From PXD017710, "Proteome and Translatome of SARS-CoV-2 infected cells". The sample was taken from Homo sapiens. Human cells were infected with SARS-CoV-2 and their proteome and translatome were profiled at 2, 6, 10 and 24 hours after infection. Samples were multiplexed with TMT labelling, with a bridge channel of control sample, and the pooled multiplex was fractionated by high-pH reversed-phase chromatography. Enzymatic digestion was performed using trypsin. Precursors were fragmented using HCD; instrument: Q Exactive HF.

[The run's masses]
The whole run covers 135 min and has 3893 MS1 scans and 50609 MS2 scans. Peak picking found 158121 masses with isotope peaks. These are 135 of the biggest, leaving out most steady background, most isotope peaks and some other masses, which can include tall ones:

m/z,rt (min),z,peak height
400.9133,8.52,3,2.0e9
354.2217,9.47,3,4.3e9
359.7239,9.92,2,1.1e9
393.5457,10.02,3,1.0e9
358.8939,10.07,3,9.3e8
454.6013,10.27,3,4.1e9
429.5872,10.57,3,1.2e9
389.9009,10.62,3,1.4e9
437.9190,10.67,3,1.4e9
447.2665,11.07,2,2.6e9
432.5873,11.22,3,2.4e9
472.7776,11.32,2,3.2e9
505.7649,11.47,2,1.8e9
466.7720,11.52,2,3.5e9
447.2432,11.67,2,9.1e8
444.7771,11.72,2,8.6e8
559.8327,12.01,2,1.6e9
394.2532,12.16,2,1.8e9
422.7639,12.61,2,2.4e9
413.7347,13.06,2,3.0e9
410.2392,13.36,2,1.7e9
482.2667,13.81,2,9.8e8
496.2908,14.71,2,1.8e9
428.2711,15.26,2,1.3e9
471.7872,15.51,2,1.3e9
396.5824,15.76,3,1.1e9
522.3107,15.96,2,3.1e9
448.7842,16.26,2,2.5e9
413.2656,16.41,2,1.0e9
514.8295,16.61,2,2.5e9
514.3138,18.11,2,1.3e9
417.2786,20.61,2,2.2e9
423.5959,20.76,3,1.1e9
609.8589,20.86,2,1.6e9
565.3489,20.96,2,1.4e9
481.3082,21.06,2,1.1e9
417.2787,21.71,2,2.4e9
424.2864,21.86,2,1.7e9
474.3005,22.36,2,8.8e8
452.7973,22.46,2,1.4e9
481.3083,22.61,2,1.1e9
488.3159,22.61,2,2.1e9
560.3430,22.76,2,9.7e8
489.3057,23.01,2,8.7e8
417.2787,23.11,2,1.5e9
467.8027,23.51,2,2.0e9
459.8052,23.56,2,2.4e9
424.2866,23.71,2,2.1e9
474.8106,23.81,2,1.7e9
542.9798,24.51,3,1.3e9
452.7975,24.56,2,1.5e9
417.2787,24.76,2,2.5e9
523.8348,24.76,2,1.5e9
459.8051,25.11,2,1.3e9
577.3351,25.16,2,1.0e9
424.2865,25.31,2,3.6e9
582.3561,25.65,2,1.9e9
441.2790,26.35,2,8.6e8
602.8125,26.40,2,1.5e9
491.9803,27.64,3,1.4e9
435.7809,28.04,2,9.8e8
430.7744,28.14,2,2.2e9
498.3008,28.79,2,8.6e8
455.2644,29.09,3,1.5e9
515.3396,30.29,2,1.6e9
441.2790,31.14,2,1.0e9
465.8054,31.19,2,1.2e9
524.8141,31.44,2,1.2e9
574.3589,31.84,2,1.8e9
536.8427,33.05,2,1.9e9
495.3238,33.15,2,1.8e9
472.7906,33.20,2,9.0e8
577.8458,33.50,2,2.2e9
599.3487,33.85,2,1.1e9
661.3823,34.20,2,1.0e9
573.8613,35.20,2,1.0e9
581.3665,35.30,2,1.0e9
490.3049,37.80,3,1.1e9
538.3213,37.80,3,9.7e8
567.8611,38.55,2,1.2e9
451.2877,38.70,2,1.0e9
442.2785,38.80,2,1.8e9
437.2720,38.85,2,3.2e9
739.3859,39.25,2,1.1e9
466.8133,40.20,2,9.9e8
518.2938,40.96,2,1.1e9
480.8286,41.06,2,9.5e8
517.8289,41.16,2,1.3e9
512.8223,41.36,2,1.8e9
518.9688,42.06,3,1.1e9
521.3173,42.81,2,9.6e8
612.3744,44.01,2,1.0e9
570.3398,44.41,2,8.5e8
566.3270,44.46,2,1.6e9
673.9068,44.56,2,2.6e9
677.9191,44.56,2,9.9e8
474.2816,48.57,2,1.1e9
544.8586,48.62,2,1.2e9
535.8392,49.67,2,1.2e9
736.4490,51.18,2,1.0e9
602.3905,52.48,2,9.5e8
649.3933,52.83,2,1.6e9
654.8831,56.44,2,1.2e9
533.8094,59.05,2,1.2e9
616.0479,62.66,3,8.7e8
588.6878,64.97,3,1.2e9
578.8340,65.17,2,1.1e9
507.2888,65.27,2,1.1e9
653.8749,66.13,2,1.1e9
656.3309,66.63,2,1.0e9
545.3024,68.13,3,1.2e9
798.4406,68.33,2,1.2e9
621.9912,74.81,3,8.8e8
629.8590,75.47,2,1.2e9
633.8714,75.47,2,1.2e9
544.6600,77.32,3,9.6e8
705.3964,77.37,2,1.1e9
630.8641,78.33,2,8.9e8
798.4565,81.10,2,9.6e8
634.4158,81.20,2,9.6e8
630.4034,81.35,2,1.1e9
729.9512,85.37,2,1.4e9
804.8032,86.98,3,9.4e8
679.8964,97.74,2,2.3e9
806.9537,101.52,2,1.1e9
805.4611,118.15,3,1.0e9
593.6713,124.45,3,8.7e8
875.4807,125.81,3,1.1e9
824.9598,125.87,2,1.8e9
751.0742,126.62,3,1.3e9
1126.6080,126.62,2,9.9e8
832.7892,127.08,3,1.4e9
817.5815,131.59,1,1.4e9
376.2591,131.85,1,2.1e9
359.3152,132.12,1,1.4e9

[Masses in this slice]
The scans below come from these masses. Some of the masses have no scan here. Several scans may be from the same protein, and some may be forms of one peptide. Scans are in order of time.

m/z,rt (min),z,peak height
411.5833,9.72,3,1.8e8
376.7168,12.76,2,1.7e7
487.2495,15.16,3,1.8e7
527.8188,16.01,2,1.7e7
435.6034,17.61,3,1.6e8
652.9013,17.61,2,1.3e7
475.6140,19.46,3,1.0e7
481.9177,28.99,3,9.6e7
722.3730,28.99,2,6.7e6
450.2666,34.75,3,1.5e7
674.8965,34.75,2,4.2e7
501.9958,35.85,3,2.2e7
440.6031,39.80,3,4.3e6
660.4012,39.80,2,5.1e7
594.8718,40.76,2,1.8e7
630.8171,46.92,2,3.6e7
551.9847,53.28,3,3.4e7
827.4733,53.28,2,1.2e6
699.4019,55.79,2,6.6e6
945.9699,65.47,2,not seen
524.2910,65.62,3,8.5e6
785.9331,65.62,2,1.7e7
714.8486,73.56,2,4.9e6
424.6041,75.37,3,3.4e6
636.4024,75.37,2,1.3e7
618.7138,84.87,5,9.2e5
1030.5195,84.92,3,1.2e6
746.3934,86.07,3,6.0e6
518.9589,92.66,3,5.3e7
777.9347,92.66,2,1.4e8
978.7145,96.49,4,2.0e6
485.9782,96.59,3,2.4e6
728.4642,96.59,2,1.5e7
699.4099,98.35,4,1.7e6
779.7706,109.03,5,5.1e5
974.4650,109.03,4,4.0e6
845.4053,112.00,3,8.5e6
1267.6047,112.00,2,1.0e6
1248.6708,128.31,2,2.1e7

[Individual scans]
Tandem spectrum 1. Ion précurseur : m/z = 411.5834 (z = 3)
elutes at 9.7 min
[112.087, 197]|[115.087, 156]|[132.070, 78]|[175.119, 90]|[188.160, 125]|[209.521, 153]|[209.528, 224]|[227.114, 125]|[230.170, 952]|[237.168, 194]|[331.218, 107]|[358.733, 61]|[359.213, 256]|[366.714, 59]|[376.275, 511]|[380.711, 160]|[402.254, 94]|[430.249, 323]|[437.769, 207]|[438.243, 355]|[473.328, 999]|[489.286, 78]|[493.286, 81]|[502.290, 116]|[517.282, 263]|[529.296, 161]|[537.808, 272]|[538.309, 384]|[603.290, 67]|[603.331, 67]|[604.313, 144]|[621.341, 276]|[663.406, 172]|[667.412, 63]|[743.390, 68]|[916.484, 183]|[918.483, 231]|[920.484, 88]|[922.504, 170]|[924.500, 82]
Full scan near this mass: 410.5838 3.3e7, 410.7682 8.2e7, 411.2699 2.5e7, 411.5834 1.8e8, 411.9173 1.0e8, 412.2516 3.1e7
Ion assignments: [(376.275, "y1 +K(tmt)"), (473.328, "y2 +P"), (237.168, "y2^2"), (358.733, "y4^2 +SR"), (402.254, "y5^2 +S"), (437.769, "y6^2 +A"), (359.213, "b1 +(tmt)-E"), (430.249, "b2 +A"), (517.282, "b3 +S"), (604.313, "b4 +S"), (380.711, "b5^2 +R"), (743.390, "b5-NH3"), (331.218, "a1"), (489.286, "a3"), (112.087, "R-NH3 immonium"), (230.170, "tag ion")]
Matches: {"(tmt)-EASSRPK(tmt)": "99%"}
Source protein: Endophilin-A2 (SH3GL1, Q99961) (or a close relative)

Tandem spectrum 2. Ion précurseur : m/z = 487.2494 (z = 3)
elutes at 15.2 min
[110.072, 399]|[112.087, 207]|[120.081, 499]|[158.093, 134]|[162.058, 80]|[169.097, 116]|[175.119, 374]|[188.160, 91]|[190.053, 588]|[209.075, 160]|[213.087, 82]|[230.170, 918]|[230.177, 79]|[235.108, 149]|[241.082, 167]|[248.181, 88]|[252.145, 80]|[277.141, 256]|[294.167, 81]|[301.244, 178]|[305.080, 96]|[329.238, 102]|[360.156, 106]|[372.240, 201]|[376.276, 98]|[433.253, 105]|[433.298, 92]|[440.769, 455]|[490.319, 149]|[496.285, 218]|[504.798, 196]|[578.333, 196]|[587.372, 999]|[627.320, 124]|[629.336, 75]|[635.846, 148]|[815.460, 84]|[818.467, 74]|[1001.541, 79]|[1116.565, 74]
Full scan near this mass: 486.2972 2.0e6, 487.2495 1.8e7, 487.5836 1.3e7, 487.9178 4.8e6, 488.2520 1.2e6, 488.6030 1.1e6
Ion assignments: [(376.276, "y1 +K(tmt)"), (433.298, "y2 +G"), (490.319, "y3 +G"), (587.372, "y4 +P"), (372.240, "y5^2 +R"), (440.769, "y6^2 +H"), (504.798, "y7^2 +Q"), (578.333, "y8^2 +F"), (635.846, "y9^2 +D"), (190.053, "b1 +(ac)-M(ox)"), (305.080, "b2 +D"), (496.285, "y7-NH3^2"), (241.082, "b2-CH4SO"), (162.058, "a1"), (294.167, "internal-HR"), (110.072, "H immonium"), (112.087, "R-NH3 immonium"), (120.081, "F immonium"), (230.170, "tag ion")]
Matches: {"(ac)-M(ox)DFQHRPGGK(tmt)": "99%"}
Source protein: Splicing factor 3A subunit 2 (SF3A2, Q15428)

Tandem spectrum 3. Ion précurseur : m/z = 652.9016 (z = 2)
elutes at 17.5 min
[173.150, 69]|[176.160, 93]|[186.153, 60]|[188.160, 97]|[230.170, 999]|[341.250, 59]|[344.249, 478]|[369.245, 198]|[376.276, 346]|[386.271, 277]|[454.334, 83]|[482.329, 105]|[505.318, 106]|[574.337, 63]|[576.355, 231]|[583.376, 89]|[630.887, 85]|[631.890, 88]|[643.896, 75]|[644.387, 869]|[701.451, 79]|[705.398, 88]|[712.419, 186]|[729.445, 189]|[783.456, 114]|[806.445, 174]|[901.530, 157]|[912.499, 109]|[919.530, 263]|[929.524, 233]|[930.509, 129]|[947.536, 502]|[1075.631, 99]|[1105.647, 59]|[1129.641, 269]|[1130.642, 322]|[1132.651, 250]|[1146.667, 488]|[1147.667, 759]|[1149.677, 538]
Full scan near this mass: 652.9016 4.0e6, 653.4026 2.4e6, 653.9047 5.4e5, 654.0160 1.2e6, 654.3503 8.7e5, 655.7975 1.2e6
Ion assignments: [(376.276, "y1 +K(tmt)"), (505.318, "y2 +E"), (576.355, "y3 +A"), (705.398, "y4 +E"), (806.445, "y5 +T"), (919.530, "y6 +I"), (386.271, "b1 +(tmt)-R"), (729.445, "b4 +ITE"), (929.524, "b6 +AE"), (482.329, "b2-NH3"), (583.376, "b3-NH3"), (712.419, "b4-NH3"), (783.456, "b5-NH3"), (912.499, "b6-NH3"), (701.451, "a4"), (901.530, "a6"), (643.896, "precursor-H2O^2"), (644.387, "precursor-NH3^2"), (230.170, "tag ion")]
Matches: {"(tmt)-RITEAEK(tmt)": "99%"}
Source protein: Ezrin (EZR, P15311)

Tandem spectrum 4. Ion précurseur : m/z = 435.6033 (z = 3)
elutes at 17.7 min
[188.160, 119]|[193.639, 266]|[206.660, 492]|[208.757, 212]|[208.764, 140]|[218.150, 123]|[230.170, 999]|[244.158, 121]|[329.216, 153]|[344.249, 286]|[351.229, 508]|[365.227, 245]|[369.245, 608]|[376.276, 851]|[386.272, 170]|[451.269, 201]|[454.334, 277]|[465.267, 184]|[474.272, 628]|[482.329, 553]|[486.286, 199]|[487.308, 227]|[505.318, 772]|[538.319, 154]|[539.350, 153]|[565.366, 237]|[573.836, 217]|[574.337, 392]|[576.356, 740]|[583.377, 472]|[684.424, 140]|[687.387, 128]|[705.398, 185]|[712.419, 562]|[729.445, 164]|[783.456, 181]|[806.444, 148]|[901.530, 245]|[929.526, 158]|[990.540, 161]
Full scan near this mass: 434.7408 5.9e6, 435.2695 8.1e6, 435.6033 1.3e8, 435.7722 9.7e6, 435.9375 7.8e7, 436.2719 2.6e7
The same neutral mass as scan 3, at another charge and at about the same time. Recurring here: scan 3's b1, b4, b6, y1, y2, y3, y4 and y5.
Ion assignments: [(376.276, "y1 +K(tmt)"), (505.318, "y2 +E"), (576.356, "y3 +A"), (705.398, "y4 +E"), (806.444, "y5 +T"), (386.272, "b1 +(tmt)-R"), (193.639, "b1^2"), (729.445, "b4 +ITE"), (365.227, "b4^2"), (929.526, "b6 +AE"), (465.267, "b6^2"), (487.308, "y2-H2O"), (244.158, "y2-H2O^2"), (687.387, "y4-H2O"), (482.329, "b2-NH3"), (583.377, "b3-NH3"), (712.419, "b4-NH3"), (783.456, "b5-NH3"), (901.530, "a6"), (230.170, "tag ion")]
Matches: {"(tmt)-RITEAEK(tmt)": "99%"}
Source protein: Ezrin (EZR, P15311)

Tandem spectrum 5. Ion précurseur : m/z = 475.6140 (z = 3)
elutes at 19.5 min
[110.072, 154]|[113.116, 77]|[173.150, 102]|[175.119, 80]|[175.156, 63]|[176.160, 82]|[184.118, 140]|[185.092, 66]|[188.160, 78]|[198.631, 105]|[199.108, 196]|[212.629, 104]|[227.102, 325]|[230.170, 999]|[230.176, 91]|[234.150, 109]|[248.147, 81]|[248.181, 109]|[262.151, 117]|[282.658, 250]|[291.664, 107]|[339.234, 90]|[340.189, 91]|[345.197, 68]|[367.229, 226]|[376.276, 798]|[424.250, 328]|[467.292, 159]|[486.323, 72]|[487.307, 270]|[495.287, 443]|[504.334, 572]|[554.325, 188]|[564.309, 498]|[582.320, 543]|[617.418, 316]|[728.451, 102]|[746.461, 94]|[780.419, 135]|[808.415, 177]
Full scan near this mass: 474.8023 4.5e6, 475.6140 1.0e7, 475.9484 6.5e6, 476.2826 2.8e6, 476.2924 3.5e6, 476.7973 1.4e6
Ion assignments: [(376.276, "y1 +K(tmt)"), (504.334, "y2 +Q"), (617.418, "y3 +L"), (746.461, "y4 +E"), (367.229, "b1 +(tmt)-H"), (184.118, "b1^2"), (424.250, "b2 +G"), (212.629, "b2^2"), (495.287, "b3 +A"), (248.147, "b3^2"), (582.320, "b4 +S"), (291.664, "b4^2"), (340.189, "b5^2 +P"), (808.415, "b6 +E"), (486.323, "y2-H2O"), (487.307, "y2-NH3"), (728.451, "y4-H2O"), (564.309, "b4-H2O"), (282.658, "b4-H2O^2"), (339.234, "a1"), (467.292, "a3"), (554.325, "a4"), (780.419, "a6"), (185.092, "internal-SP"), (199.108, "internal-PE-CO"), (227.102, "internal-PE"), (110.072, "H immonium"), (230.170, "tag ion")]
Matches: {"(tmt)-HGASPELQK(tmt)": "99%"}
Source protein: Peroxisomal membrane protein 11B (PEX11B, O96011)

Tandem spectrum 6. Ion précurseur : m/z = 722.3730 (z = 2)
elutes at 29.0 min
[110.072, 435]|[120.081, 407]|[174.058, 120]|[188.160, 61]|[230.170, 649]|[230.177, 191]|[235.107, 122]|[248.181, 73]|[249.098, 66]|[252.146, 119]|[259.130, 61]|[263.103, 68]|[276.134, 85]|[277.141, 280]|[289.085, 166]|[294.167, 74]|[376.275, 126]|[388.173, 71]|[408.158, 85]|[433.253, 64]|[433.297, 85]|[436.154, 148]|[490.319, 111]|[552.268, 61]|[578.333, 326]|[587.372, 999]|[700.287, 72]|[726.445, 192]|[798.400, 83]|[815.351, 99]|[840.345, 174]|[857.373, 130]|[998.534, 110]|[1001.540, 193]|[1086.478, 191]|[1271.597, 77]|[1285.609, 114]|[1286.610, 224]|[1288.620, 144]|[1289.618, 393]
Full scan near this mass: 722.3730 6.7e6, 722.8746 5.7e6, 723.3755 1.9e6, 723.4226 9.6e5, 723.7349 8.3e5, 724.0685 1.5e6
Relative to scan 2, the neutral mass is about 15.99 Da lighter. The peaks in common include scan 2's y1, y2, y3, y4 and y8^2. Shifted by that mass: that scan's b1 to 174.058, b2 to 289.085.
Ion assignments: [(376.275, "y1 +K(tmt)"), (433.297, "y2 +G"), (490.319, "y3 +G"), (587.372, "y4 +P"), (578.333, "y8^2"), (174.058, "b1 +(ac)-M"), (289.085, "b2 +D"), (436.154, "b3 +F"), (857.373, "b6 +QHR"), (726.445, "y5-NH3"), (840.345, "b6-NH3"), (408.158, "a3"), (235.107, "internal-DF-CO"), (263.103, "internal-DF"), (276.134, "internal-FQ"), (294.167, "internal-HR"), (110.072, "H immonium"), (120.081, "F immonium"), (230.170, "tag ion")]
Matches: {"(ac)-MDFQHRPGGK(tmt)": "99%"}
Source protein: Splicing factor 3A subunit 2 (SF3A2, Q15428)

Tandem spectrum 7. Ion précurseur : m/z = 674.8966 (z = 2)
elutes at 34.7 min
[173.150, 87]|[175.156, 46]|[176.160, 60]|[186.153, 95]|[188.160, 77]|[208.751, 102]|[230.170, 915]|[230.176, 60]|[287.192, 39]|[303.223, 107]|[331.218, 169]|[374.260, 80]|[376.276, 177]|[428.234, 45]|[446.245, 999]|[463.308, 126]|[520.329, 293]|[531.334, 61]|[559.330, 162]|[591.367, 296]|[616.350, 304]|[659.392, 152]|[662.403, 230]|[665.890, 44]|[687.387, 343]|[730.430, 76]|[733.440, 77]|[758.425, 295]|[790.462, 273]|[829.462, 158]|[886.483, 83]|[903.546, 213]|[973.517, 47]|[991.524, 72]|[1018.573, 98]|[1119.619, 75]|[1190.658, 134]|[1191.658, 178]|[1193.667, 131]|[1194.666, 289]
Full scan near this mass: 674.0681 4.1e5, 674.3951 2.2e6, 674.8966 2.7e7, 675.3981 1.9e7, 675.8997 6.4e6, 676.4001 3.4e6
Ion assignments: [(376.276, "y1 +K(tmt)"), (463.308, "y2 +S"), (520.329, "y3 +G"), (591.367, "y4 +A"), (662.403, "y5 +A"), (733.440, "y6 +A"), (790.462, "y7 +G"), (903.546, "y8 +L"), (1018.573, "y9 +D"), (331.218, "b1 +(tmt)-T"), (446.245, "b2 +D"), (559.330, "b3 +L"), (616.350, "b4 +G"), (687.387, "b5 +A"), (758.425, "b6 +A"), (829.462, "b7 +A"), (886.483, "b8 +G"), (973.517, "b9 +S"), (428.234, "b2-H2O"), (303.223, "a1"), (531.334, "a3"), (659.392, "a5"), (730.430, "a6"), (665.890, "precursor-H2O^2"), (230.170, "tag ion")]
Matches: {"(tmt)-TDLGAAAGSK(tmt)": "99%"}
Source protein: H/ACA ribonucleoprotein complex subunit 2 (NHP2, Q9NX24)

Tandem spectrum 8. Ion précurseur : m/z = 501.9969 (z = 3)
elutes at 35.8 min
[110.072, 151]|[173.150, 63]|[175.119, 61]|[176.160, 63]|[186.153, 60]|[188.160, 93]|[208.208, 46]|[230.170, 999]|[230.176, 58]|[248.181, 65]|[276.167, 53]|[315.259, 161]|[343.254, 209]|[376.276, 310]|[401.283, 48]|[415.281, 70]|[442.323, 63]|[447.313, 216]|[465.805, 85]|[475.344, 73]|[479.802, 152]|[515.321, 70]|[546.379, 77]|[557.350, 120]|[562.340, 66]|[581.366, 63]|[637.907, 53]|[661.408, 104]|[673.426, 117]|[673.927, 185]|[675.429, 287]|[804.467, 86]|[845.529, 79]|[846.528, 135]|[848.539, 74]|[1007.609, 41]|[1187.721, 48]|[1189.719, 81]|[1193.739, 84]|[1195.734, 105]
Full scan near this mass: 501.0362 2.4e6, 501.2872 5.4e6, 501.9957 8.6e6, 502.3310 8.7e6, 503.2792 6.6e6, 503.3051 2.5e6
Ion assignments: [(376.276, "y1 +K(tmt)"), (475.344, "y2 +V"), (546.379, "y3 +A"), (675.429, "y4 +E"), (804.467, "y5 +E"), (581.366, "y6^2 +K(tmt)"), (343.254, "b1 +(tmt)-I"), (415.281, "b3^2 +K(tmt)E"), (479.802, "b4^2 +E"), (515.321, "b5^2 +A"), (315.259, "a1"), (230.170, "tag ion")]
Matches: {"(tmt)-IK(tmt)EEAVK(tmt)": "99%"}
Source protein: Ribosomal L1 domain-containing protein 1 (RSL1D1, O76021)

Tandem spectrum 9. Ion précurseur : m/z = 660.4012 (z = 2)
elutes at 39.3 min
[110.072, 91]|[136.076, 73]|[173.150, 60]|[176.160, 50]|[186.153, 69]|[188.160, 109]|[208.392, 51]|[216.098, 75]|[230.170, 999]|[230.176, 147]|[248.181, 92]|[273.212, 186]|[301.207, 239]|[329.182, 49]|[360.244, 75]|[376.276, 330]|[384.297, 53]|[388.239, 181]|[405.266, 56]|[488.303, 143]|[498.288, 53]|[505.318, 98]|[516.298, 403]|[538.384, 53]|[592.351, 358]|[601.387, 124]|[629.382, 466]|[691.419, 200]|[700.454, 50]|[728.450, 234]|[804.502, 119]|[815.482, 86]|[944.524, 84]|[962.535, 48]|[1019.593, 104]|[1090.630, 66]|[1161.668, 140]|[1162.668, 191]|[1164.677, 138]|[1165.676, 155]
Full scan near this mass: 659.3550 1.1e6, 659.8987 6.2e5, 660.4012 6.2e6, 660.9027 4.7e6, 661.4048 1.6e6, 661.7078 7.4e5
Ion assignments: [(376.276, "y1 +K(tmt)"), (505.318, "y2 +E"), (592.351, "y3 +S"), (691.419, "y4 +V"), (804.502, "y5 +L"), (1019.593, "y7 +SQ"), (301.207, "b1 +(tmt)-A"), (388.239, "b2 +S"), (516.298, "b3 +Q"), (629.382, "b4 +L"), (728.450, "b5 +V"), (815.482, "b6 +S"), (944.524, "b7 +E"), (498.288, "b3-H2O"), (273.212, "a1"), (360.244, "a2"), (488.303, "a3"), (601.387, "a4"), (700.454, "a5"), (216.098, "internal-SQ"), (329.182, "internal-SQL"), (230.170, "tag ion")]
Matches: {"(tmt)-ASQLVSEK(tmt)": "99%"}
Source protein: Endophilin-A2 (SH3GL1, Q99961)

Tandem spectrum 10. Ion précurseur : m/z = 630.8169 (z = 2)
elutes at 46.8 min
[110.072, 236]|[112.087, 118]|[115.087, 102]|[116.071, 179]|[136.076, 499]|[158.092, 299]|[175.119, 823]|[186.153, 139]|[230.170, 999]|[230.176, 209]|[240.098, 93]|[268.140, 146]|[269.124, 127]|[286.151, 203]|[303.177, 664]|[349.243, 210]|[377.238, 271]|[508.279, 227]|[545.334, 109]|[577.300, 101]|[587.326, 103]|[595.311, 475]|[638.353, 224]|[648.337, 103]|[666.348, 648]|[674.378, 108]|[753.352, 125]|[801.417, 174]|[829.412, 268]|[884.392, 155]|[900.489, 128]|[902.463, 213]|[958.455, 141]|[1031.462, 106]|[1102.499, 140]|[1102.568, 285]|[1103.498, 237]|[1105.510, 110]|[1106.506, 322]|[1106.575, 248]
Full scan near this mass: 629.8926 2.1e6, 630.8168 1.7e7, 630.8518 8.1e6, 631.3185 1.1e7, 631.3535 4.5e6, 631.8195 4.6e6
Ion assignments: [(175.119, "y1 +R"), (303.177, "y2 +Q"), (753.352, "y6"), (884.392, "y7 +M"), (377.238, "b1 +(tmt)-F"), (508.279, "b2 +M"), (595.311, "b3 +S"), (666.348, "b4 +A"), (829.412, "b5 +Y"), (958.455, "b6 +E"), (158.092, "y1-NH3"), (286.151, "y2-NH3"), (577.300, "b3-H2O"), (648.337, "b4-H2O"), (349.243, "a1"), (638.353, "a4"), (801.417, "a5"), (112.087, "R-NH3 immonium"), (136.076, "Y immonium"), (230.170, "tag ion")]
Matches: {"(tmt)-FMSAYEQR": "99%"}
Source protein: Splicing factor 3A subunit 2 (SF3A2, Q15428)
Probable co-eluting peptide: (tmt)-MALENGGLAR (2+, m/z 630.85): b3 545.334, y6 587.326, b4 674.378, y9 900.489, b7 902.463

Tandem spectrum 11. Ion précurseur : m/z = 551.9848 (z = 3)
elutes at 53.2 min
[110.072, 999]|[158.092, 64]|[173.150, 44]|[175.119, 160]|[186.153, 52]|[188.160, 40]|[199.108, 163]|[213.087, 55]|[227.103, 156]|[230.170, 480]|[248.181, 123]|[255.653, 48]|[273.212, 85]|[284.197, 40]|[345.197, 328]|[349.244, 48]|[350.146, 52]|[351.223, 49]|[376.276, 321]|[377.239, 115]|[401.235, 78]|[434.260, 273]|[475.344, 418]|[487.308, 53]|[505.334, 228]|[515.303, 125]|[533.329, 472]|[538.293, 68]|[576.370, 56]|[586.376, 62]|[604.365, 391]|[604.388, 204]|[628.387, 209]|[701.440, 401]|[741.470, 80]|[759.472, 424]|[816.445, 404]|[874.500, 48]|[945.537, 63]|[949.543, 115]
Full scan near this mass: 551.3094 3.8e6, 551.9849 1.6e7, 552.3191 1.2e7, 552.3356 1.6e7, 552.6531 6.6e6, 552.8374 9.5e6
Ion assignments: [(376.276, "y1 +K(tmt)"), (475.344, "y2 +V"), (604.388, "y3 +E"), (701.440, "y4 +P"), (351.223, "y4^2"), (377.239, "b1 +(tmt)-F"), (434.260, "b2 +G"), (533.329, "b3 +V"), (604.365, "b4 +A"), (816.445, "b6 +PD"), (586.376, "y3-H2O"), (349.244, "a1"), (505.334, "a3"), (576.370, "a4"), (199.108, "internal-PE-CO"), (213.087, "internal-PD"), (227.103, "internal-PE"), (350.146, "internal-PDH"), (110.072, "H immonium"), (230.170, "tag ion")]
Matches: {"(tmt)-FGVAPDHPEVK(tmt)": "99%"}
Source protein: NADPH:adrenodoxin oxidoreductase, mitochondrial (FDXR, P22570)

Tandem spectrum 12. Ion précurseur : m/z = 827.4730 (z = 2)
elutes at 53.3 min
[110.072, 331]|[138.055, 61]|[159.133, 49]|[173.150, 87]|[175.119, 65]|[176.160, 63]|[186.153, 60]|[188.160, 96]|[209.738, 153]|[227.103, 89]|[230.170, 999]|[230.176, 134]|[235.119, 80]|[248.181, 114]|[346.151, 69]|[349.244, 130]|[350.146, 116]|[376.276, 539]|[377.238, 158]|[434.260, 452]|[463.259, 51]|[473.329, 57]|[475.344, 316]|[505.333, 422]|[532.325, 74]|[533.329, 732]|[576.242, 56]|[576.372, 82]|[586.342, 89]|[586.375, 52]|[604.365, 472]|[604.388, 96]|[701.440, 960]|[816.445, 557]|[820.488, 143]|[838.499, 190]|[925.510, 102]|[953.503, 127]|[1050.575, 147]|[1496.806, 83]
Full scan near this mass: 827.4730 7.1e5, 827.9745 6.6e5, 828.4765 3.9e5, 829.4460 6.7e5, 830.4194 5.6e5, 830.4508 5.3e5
Same neutral mass as scan 11, in a different charge state and at about the same time. Recurring here: that scan's b2, b3, b4, b6, y1, y2, y3 and y4.
Ion assignments: [(376.276, "y1 +K(tmt)"), (475.344, "y2 +V"), (604.388, "y3 +E"), (701.440, "y4 +P"), (838.499, "y5 +H"), (377.238, "b1 +(tmt)-F"), (434.260, "b2 +G"), (533.329, "b3 +V"), (604.365, "b4 +A"), (816.445, "b6 +PD"), (953.503, "b7 +H"), (586.375, "y3-H2O"), (820.488, "y5-H2O"), (349.244, "a1"), (505.333, "a3"), (576.372, "a4"), (925.510, "a7"), (227.103, "internal-PE"), (235.119, "internal-HP"), (350.146, "internal-PDH"), (576.242, "internal-PDHPE"), (110.072, "H immonium"), (230.170, "tag ion")]
Matches: {"(tmt)-FGVAPDHPEVK(tmt)": "99%"}
Source protein: NADPH:adrenodoxin oxidoreductase, mitochondrial (FDXR, P22570)

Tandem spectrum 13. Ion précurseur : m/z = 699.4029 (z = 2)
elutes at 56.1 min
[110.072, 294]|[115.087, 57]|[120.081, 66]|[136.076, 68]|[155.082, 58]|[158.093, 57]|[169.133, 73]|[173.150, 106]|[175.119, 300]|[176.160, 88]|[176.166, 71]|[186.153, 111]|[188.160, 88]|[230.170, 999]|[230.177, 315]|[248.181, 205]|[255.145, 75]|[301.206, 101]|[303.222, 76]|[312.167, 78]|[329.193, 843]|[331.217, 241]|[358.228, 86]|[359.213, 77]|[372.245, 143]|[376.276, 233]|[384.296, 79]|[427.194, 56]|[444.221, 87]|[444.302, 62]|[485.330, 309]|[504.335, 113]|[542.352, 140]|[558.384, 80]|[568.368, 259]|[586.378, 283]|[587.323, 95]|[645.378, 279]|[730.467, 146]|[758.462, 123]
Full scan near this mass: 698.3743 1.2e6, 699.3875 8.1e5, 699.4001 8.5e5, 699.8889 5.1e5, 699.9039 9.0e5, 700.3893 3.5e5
Ion assignments: [(175.119, "y1 +R"), (329.193, "y3 +GP"), (444.221, "y4 +N(deam)"), (331.217, "b1 +(tmt)-T"), (444.302, "b2 +L"), (645.378, "b5 +SGG"), (758.462, "b6 +I"), (158.093, "y1-NH3"), (255.145, "y2-NH3"), (312.167, "y3-NH3"), (427.194, "y4-NH3"), (303.222, "a1"), (730.467, "a6"), (230.170, "tag ion")]
Matches: {"(tmt)-TLSGGIPVN(deam)GPR": "99%"}
Source protein: Guanylate-binding protein 2 (GBP2, P32456)

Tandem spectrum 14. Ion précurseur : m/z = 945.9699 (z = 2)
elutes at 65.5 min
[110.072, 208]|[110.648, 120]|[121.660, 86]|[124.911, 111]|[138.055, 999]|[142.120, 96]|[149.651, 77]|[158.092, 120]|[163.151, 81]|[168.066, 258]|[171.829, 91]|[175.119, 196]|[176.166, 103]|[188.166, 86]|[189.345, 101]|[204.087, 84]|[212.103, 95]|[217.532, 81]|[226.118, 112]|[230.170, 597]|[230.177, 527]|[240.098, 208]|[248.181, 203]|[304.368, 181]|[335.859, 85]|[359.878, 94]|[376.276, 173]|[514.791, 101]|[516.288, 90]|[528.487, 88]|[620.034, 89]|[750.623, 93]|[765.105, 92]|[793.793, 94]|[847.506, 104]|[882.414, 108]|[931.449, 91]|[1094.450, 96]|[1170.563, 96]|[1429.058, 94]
Ion assignments: -
Matches: unknown

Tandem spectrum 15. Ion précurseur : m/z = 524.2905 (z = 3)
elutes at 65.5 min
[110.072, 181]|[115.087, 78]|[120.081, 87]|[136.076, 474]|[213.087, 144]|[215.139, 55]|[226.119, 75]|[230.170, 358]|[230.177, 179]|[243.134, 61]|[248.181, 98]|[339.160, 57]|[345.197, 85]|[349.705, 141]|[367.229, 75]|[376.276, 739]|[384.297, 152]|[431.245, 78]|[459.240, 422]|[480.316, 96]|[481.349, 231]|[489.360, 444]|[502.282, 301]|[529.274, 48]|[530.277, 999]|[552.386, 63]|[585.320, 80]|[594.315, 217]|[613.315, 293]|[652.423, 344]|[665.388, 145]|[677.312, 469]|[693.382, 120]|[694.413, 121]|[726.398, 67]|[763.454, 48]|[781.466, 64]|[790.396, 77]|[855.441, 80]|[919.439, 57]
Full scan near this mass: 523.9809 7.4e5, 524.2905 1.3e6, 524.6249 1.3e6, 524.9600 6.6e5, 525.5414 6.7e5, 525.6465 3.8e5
Ion assignments: [(376.276, "y1 +K(tmt)"), (489.360, "y2 +L"), (652.423, "y3 +Y"), (781.466, "y4 +E"), (345.197, "b1 +(tmt)-D"), (459.240, "b2 +N"), (530.277, "b3 +A"), (677.312, "b4 +M(ox)"), (790.396, "b5 +L"), (919.439, "b6 +E"), (763.454, "y4-H2O"), (613.315, "b4-CH4SO"), (726.398, "b5-CH4SO"), (855.441, "b6-CH4SO"), (431.245, "a2"), (502.282, "a3"), (215.139, "internal-LE-CO"), (243.134, "internal-LE"), (136.076, "Y immonium"), (230.170, "tag ion")]
Matches: {"(tmt)-DNAM(ox)LEYLK(tmt)": "99%"}
Source protein: Ezrin (EZR, P15311)

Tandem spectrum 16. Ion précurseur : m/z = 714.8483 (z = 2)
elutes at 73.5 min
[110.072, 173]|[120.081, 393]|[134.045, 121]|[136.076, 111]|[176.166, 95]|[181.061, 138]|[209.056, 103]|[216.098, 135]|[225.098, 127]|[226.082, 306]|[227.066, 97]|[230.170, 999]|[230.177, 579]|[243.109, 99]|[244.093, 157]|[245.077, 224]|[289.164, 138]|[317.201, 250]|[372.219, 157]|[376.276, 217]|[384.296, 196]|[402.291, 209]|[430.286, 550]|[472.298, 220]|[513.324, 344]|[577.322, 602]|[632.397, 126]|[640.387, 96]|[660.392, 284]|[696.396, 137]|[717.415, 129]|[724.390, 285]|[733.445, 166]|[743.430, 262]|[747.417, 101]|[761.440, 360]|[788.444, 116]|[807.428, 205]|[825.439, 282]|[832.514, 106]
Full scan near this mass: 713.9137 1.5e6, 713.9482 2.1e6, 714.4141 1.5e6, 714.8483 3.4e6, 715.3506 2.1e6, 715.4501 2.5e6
Ion assignments: [(134.045, "y1 +D"), (317.201, "b1 +(tmt)-S"), (430.286, "b2 +I"), (577.322, "b3 +M(ox)"), (724.390, "b4 +F"), (825.439, "b5 +T"), (245.077, "y2-H2O"), (513.324, "b3-CH4SO"), (660.392, "b4-CH4SO"), (761.440, "b5-CH4SO"), (807.428, "b5-H2O"), (402.291, "a2"), (696.396, "a4"), (120.081, "F immonium"), (230.170, "tag ion")]
Matches: {"(tmt)-SIM(ox)FTVQNED": "99%"}
Source protein: Interleukin-18 (IL18, Q14116)

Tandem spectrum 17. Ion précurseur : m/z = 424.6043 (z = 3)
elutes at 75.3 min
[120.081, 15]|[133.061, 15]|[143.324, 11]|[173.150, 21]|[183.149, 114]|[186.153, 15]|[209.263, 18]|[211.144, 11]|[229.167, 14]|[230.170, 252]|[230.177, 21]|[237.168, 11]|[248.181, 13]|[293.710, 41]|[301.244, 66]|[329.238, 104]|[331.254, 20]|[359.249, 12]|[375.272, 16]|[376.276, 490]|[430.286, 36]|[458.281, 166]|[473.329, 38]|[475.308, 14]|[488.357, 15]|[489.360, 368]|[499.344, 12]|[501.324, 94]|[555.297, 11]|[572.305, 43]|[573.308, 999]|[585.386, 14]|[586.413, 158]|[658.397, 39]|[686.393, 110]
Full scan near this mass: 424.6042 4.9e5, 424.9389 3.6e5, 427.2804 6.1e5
Ion assignments: [(376.276, "y1 +K(tmt)"), (489.360, "y2 +L"), (586.413, "y3 +P"), (293.710, "y3^2"), (329.238, "b1 +(tmt)-V"), (458.281, "b2 +E"), (573.308, "b3 +D"), (686.393, "b4 +L"), (359.249, "y1-NH3"), (555.297, "b3-H2O"), (301.244, "a1"), (430.286, "a2"), (658.397, "a4"), (183.149, "internal-LP-CO"), (211.144, "internal-LP"), (230.170, "tag ion")]
Matches: {"(tmt)-VEDLPLK(tmt)": "90%"}
Source protein: Pericentriolar material 1 protein (PCM1, Q15154)

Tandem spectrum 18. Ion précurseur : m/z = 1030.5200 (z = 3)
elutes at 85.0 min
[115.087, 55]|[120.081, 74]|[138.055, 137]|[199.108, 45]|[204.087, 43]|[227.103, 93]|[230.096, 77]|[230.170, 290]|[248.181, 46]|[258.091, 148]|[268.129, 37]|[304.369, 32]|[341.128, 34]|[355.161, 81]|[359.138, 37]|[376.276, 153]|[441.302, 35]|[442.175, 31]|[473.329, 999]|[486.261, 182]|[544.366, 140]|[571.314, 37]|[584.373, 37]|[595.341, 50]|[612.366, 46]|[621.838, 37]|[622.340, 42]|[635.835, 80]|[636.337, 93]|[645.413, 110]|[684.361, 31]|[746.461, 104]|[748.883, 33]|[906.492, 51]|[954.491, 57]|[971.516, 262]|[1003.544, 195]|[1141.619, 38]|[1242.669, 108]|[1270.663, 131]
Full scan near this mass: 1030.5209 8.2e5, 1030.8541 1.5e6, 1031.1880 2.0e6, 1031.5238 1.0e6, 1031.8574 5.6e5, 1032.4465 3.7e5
Ion assignments: [(376.276, "y1 +K(tmt)"), (473.329, "y2 +P"), (544.366, "y3 +A"), (645.413, "y4 +T"), (746.461, "y5 +T"), (906.492, "y6 +C(cam)"), (1003.544, "y7 +P"), (612.366, "b3 +(tmt)-PRE"), (971.516, "b6 +PFD"), (486.261, "b6^2"), (1141.619, "b8 +LG"), (571.314, "b8^2"), (1270.663, "b9 +E"), (635.835, "b9^2"), (684.361, "b10^2 +P"), (748.883, "b11^2 +E"), (595.341, "b3-NH3"), (954.491, "b6-NH3"), (584.373, "a3"), (1242.669, "a9"), (199.108, "internal-EP-CO"), (227.103, "internal-EP"), (230.096, "internal-PC(cam)-CO"), (258.091, "internal-PC(cam)"), (341.128, "internal-PC(cam)T-H2O"), (355.161, "internal-PEQ"), (359.138, "internal-PC(cam)T"), (120.081, "F immonium"), (230.170, "tag ion"), (636.337, "b9^2 13C")]
Matches: {"(tmt)-PREPFDLGEPEQSNGGFPC(cam)TTAPK(tmt)": "99%"}
Source protein: Endophilin-A2 (SH3GL1, Q99961)

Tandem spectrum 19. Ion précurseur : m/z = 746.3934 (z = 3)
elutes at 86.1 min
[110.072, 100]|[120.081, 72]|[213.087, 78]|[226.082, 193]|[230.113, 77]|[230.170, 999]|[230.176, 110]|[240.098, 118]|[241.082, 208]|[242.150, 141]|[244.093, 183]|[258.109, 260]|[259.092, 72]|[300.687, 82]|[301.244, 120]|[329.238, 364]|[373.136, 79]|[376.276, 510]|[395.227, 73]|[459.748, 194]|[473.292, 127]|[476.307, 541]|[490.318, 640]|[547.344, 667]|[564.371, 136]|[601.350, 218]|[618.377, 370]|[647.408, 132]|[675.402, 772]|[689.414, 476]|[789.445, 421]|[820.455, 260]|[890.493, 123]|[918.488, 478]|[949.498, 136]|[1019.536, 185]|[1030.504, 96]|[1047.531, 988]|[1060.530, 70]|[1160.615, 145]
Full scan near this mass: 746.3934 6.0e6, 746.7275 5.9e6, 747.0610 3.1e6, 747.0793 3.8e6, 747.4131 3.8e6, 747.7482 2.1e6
Ion assignments: [(376.276, "y1 +K(tmt)"), (490.318, "y2 +N"), (618.377, "y3 +Q"), (689.414, "y4 +A"), (820.455, "y5 +M"), (949.498, "y6 +E"), (329.238, "b1 +(tmt)-V"), (476.307, "b2 +F"), (547.344, "b3 +A"), (675.402, "b4 +Q"), (789.445, "b5 +N"), (918.488, "b6 +E"), (1047.531, "b7 +E"), (1160.615, "b8 +I"), (473.292, "y2-NH3"), (601.350, "y3-NH3"), (1060.530, "y7-NH3"), (1030.504, "b7-NH3"), (301.244, "a1"), (647.408, "a4"), (890.493, "a6"), (1019.536, "a7"), (226.082, "internal-NE-H2O"), (230.113, "internal-QE-CO"), (240.098, "internal-QE-H2O"), (241.082, "internal-EE-H2O"), (242.150, "internal-IQ"), (244.093, "internal-NE"), (258.109, "internal-QE"), (259.092, "internal-EE"), (373.136, "internal-NEE"), (120.081, "F immonium"), (230.170, "tag ion")]
Matches: {"(tmt)-VFAQNEEIQEMAQNK(tmt)": "99%"}
Source protein: Anterior gradient protein 3 (AGR3, Q8TD06)

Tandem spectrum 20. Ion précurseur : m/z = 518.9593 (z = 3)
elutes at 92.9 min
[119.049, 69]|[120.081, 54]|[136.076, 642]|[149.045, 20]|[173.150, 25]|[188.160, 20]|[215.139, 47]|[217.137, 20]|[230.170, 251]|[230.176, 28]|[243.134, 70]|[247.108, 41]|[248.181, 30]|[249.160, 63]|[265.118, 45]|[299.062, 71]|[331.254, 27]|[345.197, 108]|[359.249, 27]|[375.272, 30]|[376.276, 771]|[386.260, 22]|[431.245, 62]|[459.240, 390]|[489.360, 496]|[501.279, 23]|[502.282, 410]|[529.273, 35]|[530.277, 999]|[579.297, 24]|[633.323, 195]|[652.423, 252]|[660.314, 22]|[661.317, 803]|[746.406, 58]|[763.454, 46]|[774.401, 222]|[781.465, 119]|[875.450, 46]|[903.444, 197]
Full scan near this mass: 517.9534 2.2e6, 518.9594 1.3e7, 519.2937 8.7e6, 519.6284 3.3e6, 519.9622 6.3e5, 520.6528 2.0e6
Against scan 15, this peptide measures about 15.99 Da lighter. Shared peaks include scan 15's b1, b2, b3, y1, y2, y3 and y4. Shifted by that mass: that scan's b4 to 661.317, b5 to 774.401, b6 to 903.444.
Ion assignments: [(376.276, "y1 +K(tmt)"), (489.360, "y2 +L"), (652.423, "y3 +Y"), (781.465, "y4 +E"), (345.197, "b1 +(tmt)-D"), (459.240, "b2 +N"), (530.277, "b3 +A"), (661.317, "b4 +M"), (774.401, "b5 +L"), (903.444, "b6 +E"), (359.249, "y1-NH3"), (763.454, "y4-H2O"), (431.245, "a2"), (502.282, "a3"), (633.323, "a4"), (746.406, "a5"), (875.450, "a6"), (215.139, "internal-LE-CO"), (243.134, "internal-LE"), (136.076, "Y immonium"), (230.170, "tag ion")]
Matches: {"(tmt)-DNAMLEYLK(tmt)": "99%"}
Source protein: Ezrin (EZR, P15311)

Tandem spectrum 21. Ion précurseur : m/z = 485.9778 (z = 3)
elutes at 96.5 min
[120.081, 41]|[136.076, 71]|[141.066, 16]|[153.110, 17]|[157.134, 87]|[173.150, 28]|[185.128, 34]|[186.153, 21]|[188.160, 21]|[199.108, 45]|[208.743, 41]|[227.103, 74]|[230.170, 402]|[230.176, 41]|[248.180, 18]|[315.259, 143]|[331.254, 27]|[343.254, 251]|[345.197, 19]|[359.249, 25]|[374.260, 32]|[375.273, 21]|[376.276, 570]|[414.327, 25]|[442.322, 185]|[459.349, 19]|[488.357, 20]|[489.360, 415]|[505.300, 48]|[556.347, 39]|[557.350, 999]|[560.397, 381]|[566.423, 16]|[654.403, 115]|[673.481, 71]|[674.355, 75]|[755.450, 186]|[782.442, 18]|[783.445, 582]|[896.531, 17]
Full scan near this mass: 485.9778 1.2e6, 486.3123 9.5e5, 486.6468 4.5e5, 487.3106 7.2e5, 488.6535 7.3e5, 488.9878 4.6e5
Ion assignments: [(376.276, "y1 +K(tmt)"), (489.360, "y2 +L"), (560.397, "y3 +A"), (673.481, "y4 +I"), (343.254, "b1 +(tmt)-I"), (442.322, "b2 +V"), (557.350, "b3 +D"), (654.403, "b4 +P"), (783.445, "b5 +E"), (896.531, "b6 +I"), (359.249, "y1-NH3"), (315.259, "a1"), (414.327, "a2"), (755.450, "a5"), (157.134, "internal-IA-CO"), (185.128, "internal-IA"), (199.108, "internal-PE-CO"), (227.103, "internal-PE"), (230.170, "tag ion")]
Matches: {"(tmt)-IVDPEIALK(tmt)": "99%"}
Source protein: Cleavage stimulation factor subunit 2 (CSTF2, P33240)

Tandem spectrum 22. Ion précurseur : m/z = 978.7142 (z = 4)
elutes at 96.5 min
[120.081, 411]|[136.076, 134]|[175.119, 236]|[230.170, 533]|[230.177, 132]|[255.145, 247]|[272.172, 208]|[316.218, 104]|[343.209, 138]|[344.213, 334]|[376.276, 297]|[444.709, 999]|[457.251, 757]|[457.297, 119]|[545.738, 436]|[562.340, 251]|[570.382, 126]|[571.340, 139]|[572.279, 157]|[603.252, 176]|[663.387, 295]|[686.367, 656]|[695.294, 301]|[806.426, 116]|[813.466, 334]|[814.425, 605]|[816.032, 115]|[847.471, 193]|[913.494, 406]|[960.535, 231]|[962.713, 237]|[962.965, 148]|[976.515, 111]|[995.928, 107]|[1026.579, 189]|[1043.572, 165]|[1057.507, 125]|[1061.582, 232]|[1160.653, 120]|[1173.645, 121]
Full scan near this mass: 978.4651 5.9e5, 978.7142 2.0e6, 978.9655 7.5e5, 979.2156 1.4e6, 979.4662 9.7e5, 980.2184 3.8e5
Ion assignments: [(175.119, "y1 +R"), (272.172, "y2 +P"), (343.209, "y3 +A"), (457.251, "y4 +N"), (572.279, "y5 +D"), (444.709, "y7^2 +C(cam)R"), (545.738, "y9^2 +SD"), (603.252, "y10^2 +D"), (344.213, "b1 +(tmt)-N"), (457.297, "b2 +L"), (571.340, "b3 +N"), (686.367, "b4 +D"), (814.425, "b5 +Q"), (913.494, "b6 +V"), (1026.579, "b7 +L"), (1173.645, "b8 +F"), (255.145, "y2-NH3"), (316.218, "a1"), (120.081, "F immonium"), (230.170, "tag ion")]
Matches: {"(tmt)-NLNDQVLFIDQGNRPLFEDM(ox)TDSDC(cam)RDNAPR selected as M+1": "95%"}
Source protein: Interleukin-18 (IL18, Q14116)

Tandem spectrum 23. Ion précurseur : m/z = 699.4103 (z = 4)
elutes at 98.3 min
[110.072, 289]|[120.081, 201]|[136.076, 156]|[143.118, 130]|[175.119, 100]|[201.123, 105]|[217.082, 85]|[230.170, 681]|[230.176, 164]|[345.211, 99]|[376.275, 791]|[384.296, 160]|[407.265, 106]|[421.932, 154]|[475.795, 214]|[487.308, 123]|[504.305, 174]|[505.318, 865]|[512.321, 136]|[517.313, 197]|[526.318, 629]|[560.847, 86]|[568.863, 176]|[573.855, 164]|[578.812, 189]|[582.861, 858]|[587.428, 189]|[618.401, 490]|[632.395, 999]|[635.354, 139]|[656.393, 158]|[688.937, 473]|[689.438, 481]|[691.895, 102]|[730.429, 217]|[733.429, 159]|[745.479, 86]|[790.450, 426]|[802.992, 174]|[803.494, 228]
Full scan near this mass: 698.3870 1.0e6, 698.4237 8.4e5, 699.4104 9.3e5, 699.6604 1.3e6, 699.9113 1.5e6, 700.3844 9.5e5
Ion assignments: [(376.275, "y1 +K(tmt)"), (505.318, "y2 +E"), (618.401, "y3 +I"), (733.429, "y4 +D"), (790.450, "y5 +G"), (587.428, "b1 +(tmt)-K(tmt)"), (407.265, "b3^2 +PE"), (475.795, "b4^2 +H"), (526.318, "b5^2 +T"), (582.861, "b6^2 +L"), (632.395, "b7^2 +V"), (421.932, "b7^3"), (688.937, "b8^2 +L"), (745.479, "b9^2 +L"), (802.992, "b10^2 +D"), (487.308, "y2-H2O"), (517.313, "b5-H2O^2"), (573.855, "b6-H2O^2"), (217.082, "internal-DT"), (110.072, "H immonium"), (230.170, "tag ion"), (689.438, "b8^2 13C"), (803.494, "b10^2 13C")]
Matches: {"(tmt)-K(tmt)PEHTLVLLDTEGLGDIEK(tmt)": "99%"}
Source protein: Guanylate-binding protein 2 (GBP2, P32456)

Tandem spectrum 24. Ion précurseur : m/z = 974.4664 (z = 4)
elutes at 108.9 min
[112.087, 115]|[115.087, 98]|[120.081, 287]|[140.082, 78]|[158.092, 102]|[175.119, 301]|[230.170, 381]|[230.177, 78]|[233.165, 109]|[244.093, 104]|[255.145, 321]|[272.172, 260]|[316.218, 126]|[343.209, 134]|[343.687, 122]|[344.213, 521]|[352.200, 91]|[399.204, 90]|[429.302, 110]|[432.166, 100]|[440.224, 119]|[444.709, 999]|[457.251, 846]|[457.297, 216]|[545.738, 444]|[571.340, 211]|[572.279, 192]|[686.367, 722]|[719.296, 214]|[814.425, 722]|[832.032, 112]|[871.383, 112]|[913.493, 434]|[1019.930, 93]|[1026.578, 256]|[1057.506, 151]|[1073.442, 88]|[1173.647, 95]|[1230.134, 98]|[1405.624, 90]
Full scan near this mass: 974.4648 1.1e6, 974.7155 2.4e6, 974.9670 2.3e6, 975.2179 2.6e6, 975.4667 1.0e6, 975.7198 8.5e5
Ion assignments: [(175.119, "y1 +R"), (272.172, "y2 +P"), (343.209, "y3 +A"), (457.251, "y4 +N"), (572.279, "y5 +D"), (444.709, "y7^2 +C(cam)R"), (545.738, "y9^2 +SD"), (719.296, "y12^2 +MTD"), (1019.930, "y17^2"), (832.032, "y21^3"), (344.213, "b1 +(tmt)-N"), (457.297, "b2 +L"), (571.340, "b3 +N"), (686.367, "b4 +D"), (814.425, "b5 +Q"), (913.493, "b6 +V"), (1026.578, "b7 +L"), (1173.647, "b8 +F"), (158.092, "y1-NH3"), (255.145, "y2-NH3"), (440.224, "y4-NH3"), (871.383, "y7-NH3"), (1073.442, "y9-NH3"), (316.218, "a1"), (429.302, "a2"), (244.093, "internal-DQ"), (432.166, "internal-DC(cam)R"), (112.087, "R-NH3 immonium"), (120.081, "F immonium"), (230.170, "tag ion")]
Matches: {"(tmt)-NLNDQVLFIDQGNRPLFEDMTDSDC(cam)RDNAPR": "99%"}
Source protein: Interleukin-18 (IL18, Q14116)

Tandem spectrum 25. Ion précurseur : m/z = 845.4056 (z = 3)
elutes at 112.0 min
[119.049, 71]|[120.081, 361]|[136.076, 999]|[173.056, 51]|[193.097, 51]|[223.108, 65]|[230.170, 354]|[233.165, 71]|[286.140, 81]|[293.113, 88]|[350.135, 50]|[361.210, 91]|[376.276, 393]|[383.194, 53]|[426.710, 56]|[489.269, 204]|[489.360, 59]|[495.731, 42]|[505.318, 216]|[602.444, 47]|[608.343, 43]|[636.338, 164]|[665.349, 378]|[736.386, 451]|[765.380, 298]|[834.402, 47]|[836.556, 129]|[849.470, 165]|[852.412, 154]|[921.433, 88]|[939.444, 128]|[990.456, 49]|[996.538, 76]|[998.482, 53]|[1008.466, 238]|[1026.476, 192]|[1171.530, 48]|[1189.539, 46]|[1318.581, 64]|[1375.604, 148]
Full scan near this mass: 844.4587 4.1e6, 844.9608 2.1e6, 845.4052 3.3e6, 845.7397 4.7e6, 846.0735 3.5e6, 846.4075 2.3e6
Ion assignments: [(376.276, "y1 +K(tmt)"), (505.318, "y2 +E"), (665.349, "y3 +C(cam)"), (736.386, "y4 +A"), (849.470, "y5 +L"), (996.538, "y6 +F"), (361.210, "b1 +(tmt)-M"), (489.269, "b2 +Q"), (636.338, "b3 +F"), (765.380, "b4 +E"), (852.412, "b5 +S"), (939.444, "b6 +S"), (1026.476, "b7 +S"), (1189.539, "b8 +Y"), (1318.581, "b9 +E"), (1375.604, "b10 +G"), (834.402, "b5-H2O"), (921.433, "b6-H2O"), (1008.466, "b7-H2O"), (1171.530, "b8-H2O"), (608.343, "a3"), (998.482, "a7"), (293.113, "internal-YE"), (350.135, "internal-YEG"), (120.081, "F immonium"), (136.076, "Y immonium"), (230.170, "tag ion")]
Matches: {"(tmt)-MQFESSSYEGYFLAC(cam)EK(tmt)": "99%"}
Source protein: Interleukin-18 (IL18, Q14116)

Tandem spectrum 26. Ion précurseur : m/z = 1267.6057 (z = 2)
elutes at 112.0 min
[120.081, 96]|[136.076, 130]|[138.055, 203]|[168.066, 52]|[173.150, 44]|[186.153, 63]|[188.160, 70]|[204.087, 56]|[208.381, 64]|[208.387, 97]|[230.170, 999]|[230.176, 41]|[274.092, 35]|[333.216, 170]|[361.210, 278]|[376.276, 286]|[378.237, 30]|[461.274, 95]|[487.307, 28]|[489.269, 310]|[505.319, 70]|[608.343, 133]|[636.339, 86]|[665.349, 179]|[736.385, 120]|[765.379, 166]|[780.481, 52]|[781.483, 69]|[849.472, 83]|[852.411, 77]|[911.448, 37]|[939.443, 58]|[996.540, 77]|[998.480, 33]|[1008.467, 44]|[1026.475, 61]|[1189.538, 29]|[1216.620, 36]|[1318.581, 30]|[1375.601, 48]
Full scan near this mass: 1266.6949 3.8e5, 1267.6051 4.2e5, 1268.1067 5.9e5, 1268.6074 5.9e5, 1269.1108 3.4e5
The same neutral mass as scan 25, in a different charge state and at about the same time. Recurring here: scan 25's b9, b10, y1, y2, y3, y4, y5 and y6.
Ion assignments: [(376.276, "y1 +K(tmt)"), (505.319, "y2 +E"), (665.349, "y3 +C(cam)"), (736.385, "y4 +A"), (849.472, "y5 +L"), (996.540, "y6 +F"), (1216.620, "y8 +GY"), (361.210, "b1 +(tmt)-M"), (489.269, "b2 +Q"), (636.339, "b3 +F"), (765.379, "b4 +E"), (852.411, "b5 +S"), (939.443, "b6 +S"), (1026.475, "b7 +S"), (1189.538, "b8 +Y"), (1318.581, "b9 +E"), (1375.601, "b10 +G"), (487.307, "y2-H2O"), (1008.467, "b7-H2O"), (333.216, "a1"), (461.274, "a2"), (608.343, "a3"), (911.448, "a6"), (998.480, "a7"), (120.081, "F immonium"), (136.076, "Y immonium"), (230.170, "tag ion")]
Matches: {"(tmt)-MQFESSSYEGYFLAC(cam)EK(tmt)": "99%"}
Source protein: Interleukin-18 (IL18, Q14116)

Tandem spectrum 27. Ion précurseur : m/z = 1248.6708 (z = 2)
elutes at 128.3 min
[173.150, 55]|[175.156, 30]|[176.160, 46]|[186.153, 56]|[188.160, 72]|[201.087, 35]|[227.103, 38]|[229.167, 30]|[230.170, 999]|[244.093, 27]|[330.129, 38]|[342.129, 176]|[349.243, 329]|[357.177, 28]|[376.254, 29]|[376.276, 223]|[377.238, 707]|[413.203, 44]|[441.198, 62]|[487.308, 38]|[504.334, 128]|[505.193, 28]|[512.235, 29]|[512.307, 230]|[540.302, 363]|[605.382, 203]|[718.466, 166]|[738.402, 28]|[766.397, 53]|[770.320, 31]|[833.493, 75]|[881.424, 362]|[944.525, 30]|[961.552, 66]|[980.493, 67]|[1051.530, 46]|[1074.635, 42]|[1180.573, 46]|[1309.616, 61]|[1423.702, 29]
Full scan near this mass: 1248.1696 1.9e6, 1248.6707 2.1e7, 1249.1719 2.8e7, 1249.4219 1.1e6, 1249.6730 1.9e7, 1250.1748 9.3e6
Ion assignments: [(376.276, "y1 +K(tmt)"), (504.334, "y2 +Q"), (605.382, "y3 +T"), (718.466, "y4 +I"), (833.493, "y5 +D"), (961.552, "y6 +Q"), (1074.635, "y7 +I"), (377.238, "b1 +(tmt)-F"), (540.302, "b2 +Y"), (766.397, "b4 +PE"), (881.424, "b5 +D"), (980.493, "b6 +V"), (1051.530, "b7 +A"), (1180.573, "b8 +E"), (1309.616, "b9 +E"), (487.308, "y2-NH3"), (944.525, "y6-NH3"), (349.243, "a1"), (512.307, "a2"), (738.402, "a4"), (201.087, "internal-AE"), (227.103, "internal-PE"), (244.093, "internal-QD"), (330.129, "internal-AEE"), (342.129, "internal-PED"), (357.177, "internal-IQD"), (441.198, "internal-PEDV"), (505.193, "internal-YPED"), (512.235, "internal-PEDVA"), (230.170, "tag ion")]
Matches: {"(tmt)-FYPEDVAEELIQDITQK(tmt)": "99%"}
Source protein: Ezrin (EZR, P15311)

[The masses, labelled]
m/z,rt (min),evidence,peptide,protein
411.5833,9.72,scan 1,(tmt)-EASSRPK(tmt),SH3GL1 (or a close relative)
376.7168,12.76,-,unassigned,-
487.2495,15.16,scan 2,(ac)-M(ox)DFQHRPGGK(tmt),SF3A2
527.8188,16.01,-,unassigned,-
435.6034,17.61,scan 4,(tmt)-RITEAEK(tmt),EZR
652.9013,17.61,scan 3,(tmt)-RITEAEK(tmt),EZR
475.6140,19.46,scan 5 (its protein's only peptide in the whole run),(tmt)-HGASPELQK(tmt),PEX11B (rests on one peptide)
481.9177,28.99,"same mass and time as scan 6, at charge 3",(ac)-MDFQHRPGGK(tmt),SF3A2
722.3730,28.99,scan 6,(ac)-MDFQHRPGGK(tmt),SF3A2
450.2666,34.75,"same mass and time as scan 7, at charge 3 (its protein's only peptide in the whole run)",(tmt)-TDLGAAAGSK(tmt),NHP2 (rests on one peptide)
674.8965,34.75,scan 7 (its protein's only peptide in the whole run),(tmt)-TDLGAAAGSK(tmt),NHP2 (rests on one peptide)
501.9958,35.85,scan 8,(tmt)-IK(tmt)EEAVK(tmt),RSL1D1
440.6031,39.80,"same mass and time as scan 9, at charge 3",(tmt)-ASQLVSEK(tmt),SH3GL1
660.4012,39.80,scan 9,(tmt)-ASQLVSEK(tmt),SH3GL1
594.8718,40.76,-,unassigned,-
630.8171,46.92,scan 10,(tmt)-FMSAYEQR,SF3A2
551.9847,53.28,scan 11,(tmt)-FGVAPDHPEVK(tmt),FDXR
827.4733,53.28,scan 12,(tmt)-FGVAPDHPEVK(tmt),FDXR
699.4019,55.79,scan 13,(tmt)-TLSGGIPVN(deam)GPR,GBP2
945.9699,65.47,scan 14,unassigned,-
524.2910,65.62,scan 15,(tmt)-DNAM(ox)LEYLK(tmt),EZR
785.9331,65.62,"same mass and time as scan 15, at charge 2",(tmt)-DNAM(ox)LEYLK(tmt),EZR
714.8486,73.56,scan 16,(tmt)-SIM(ox)FTVQNED,IL18
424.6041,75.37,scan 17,(tmt)-VEDLPLK(tmt),PCM1
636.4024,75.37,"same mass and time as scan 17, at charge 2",(tmt)-VEDLPLK(tmt),PCM1
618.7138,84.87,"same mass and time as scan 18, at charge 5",(tmt)-PREPFDLGEPEQSNGGFPC(cam)TTAPK(tmt),SH3GL1
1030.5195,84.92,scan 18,(tmt)-PREPFDLGEPEQSNGGFPC(cam)TTAPK(tmt),SH3GL1
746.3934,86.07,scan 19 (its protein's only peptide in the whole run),(tmt)-VFAQNEEIQEMAQNK(tmt),AGR3 (rests on one peptide)
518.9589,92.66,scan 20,(tmt)-DNAMLEYLK(tmt),EZR
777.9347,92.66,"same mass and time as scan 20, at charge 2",(tmt)-DNAMLEYLK(tmt),EZR
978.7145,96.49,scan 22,(tmt)-NLNDQVLFIDQGNRPLFEDM(ox)TDSDC(cam)RDNAPR selected as M+1,IL18
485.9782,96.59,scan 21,(tmt)-IVDPEIALK(tmt),CSTF2
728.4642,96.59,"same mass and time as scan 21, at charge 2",(tmt)-IVDPEIALK(tmt),CSTF2
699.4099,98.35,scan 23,(tmt)-K(tmt)PEHTLVLLDTEGLGDIEK(tmt),GBP2
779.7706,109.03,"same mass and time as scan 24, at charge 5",(tmt)-NLNDQVLFIDQGNRPLFEDMTDSDC(cam)RDNAPR,IL18
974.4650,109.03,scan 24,(tmt)-NLNDQVLFIDQGNRPLFEDMTDSDC(cam)RDNAPR,IL18
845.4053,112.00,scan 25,(tmt)-MQFESSSYEGYFLAC(cam)EK(tmt),IL18
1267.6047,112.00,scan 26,(tmt)-MQFESSSYEGYFLAC(cam)EK(tmt),IL18
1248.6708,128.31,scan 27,(tmt)-FYPEDVAEELIQDITQK(tmt),EZR

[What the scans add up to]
- Scans 1, 9 and 18: 3 peptides of Endophilin-A2 (SH3GL1, Q99961). These scans cover residues 13-20, 246-252 and 259-282 of its 368 residues. 1 of the peptides could also come from a close relative.
- Scans 2, 6 and 10: 2 peptides of Splicing factor 3A subunit 2 (SF3A2, Q15428). These scans cover residues 1-10 and 151-158 of its 464 residues.
- Scans 3, 4, 15, 20 and 27: 3 peptides of Ezrin (EZR, P15311). These scans cover residues 84-100, 185-193 and 517-523 of its 586 residues.
- Scans 13 and 23: 2 peptides of Guanylate-binding protein 2 (GBP2, P32456). These scans cover residues 88-106 and 279-290 of its 591 residues.
- Scans 16, 22, 24, 25 and 26: 3 peptides of Interleukin-18 (IL18, Q14116). These scans cover residues 50-80, 149-165 and 184-193 of its 193 residues.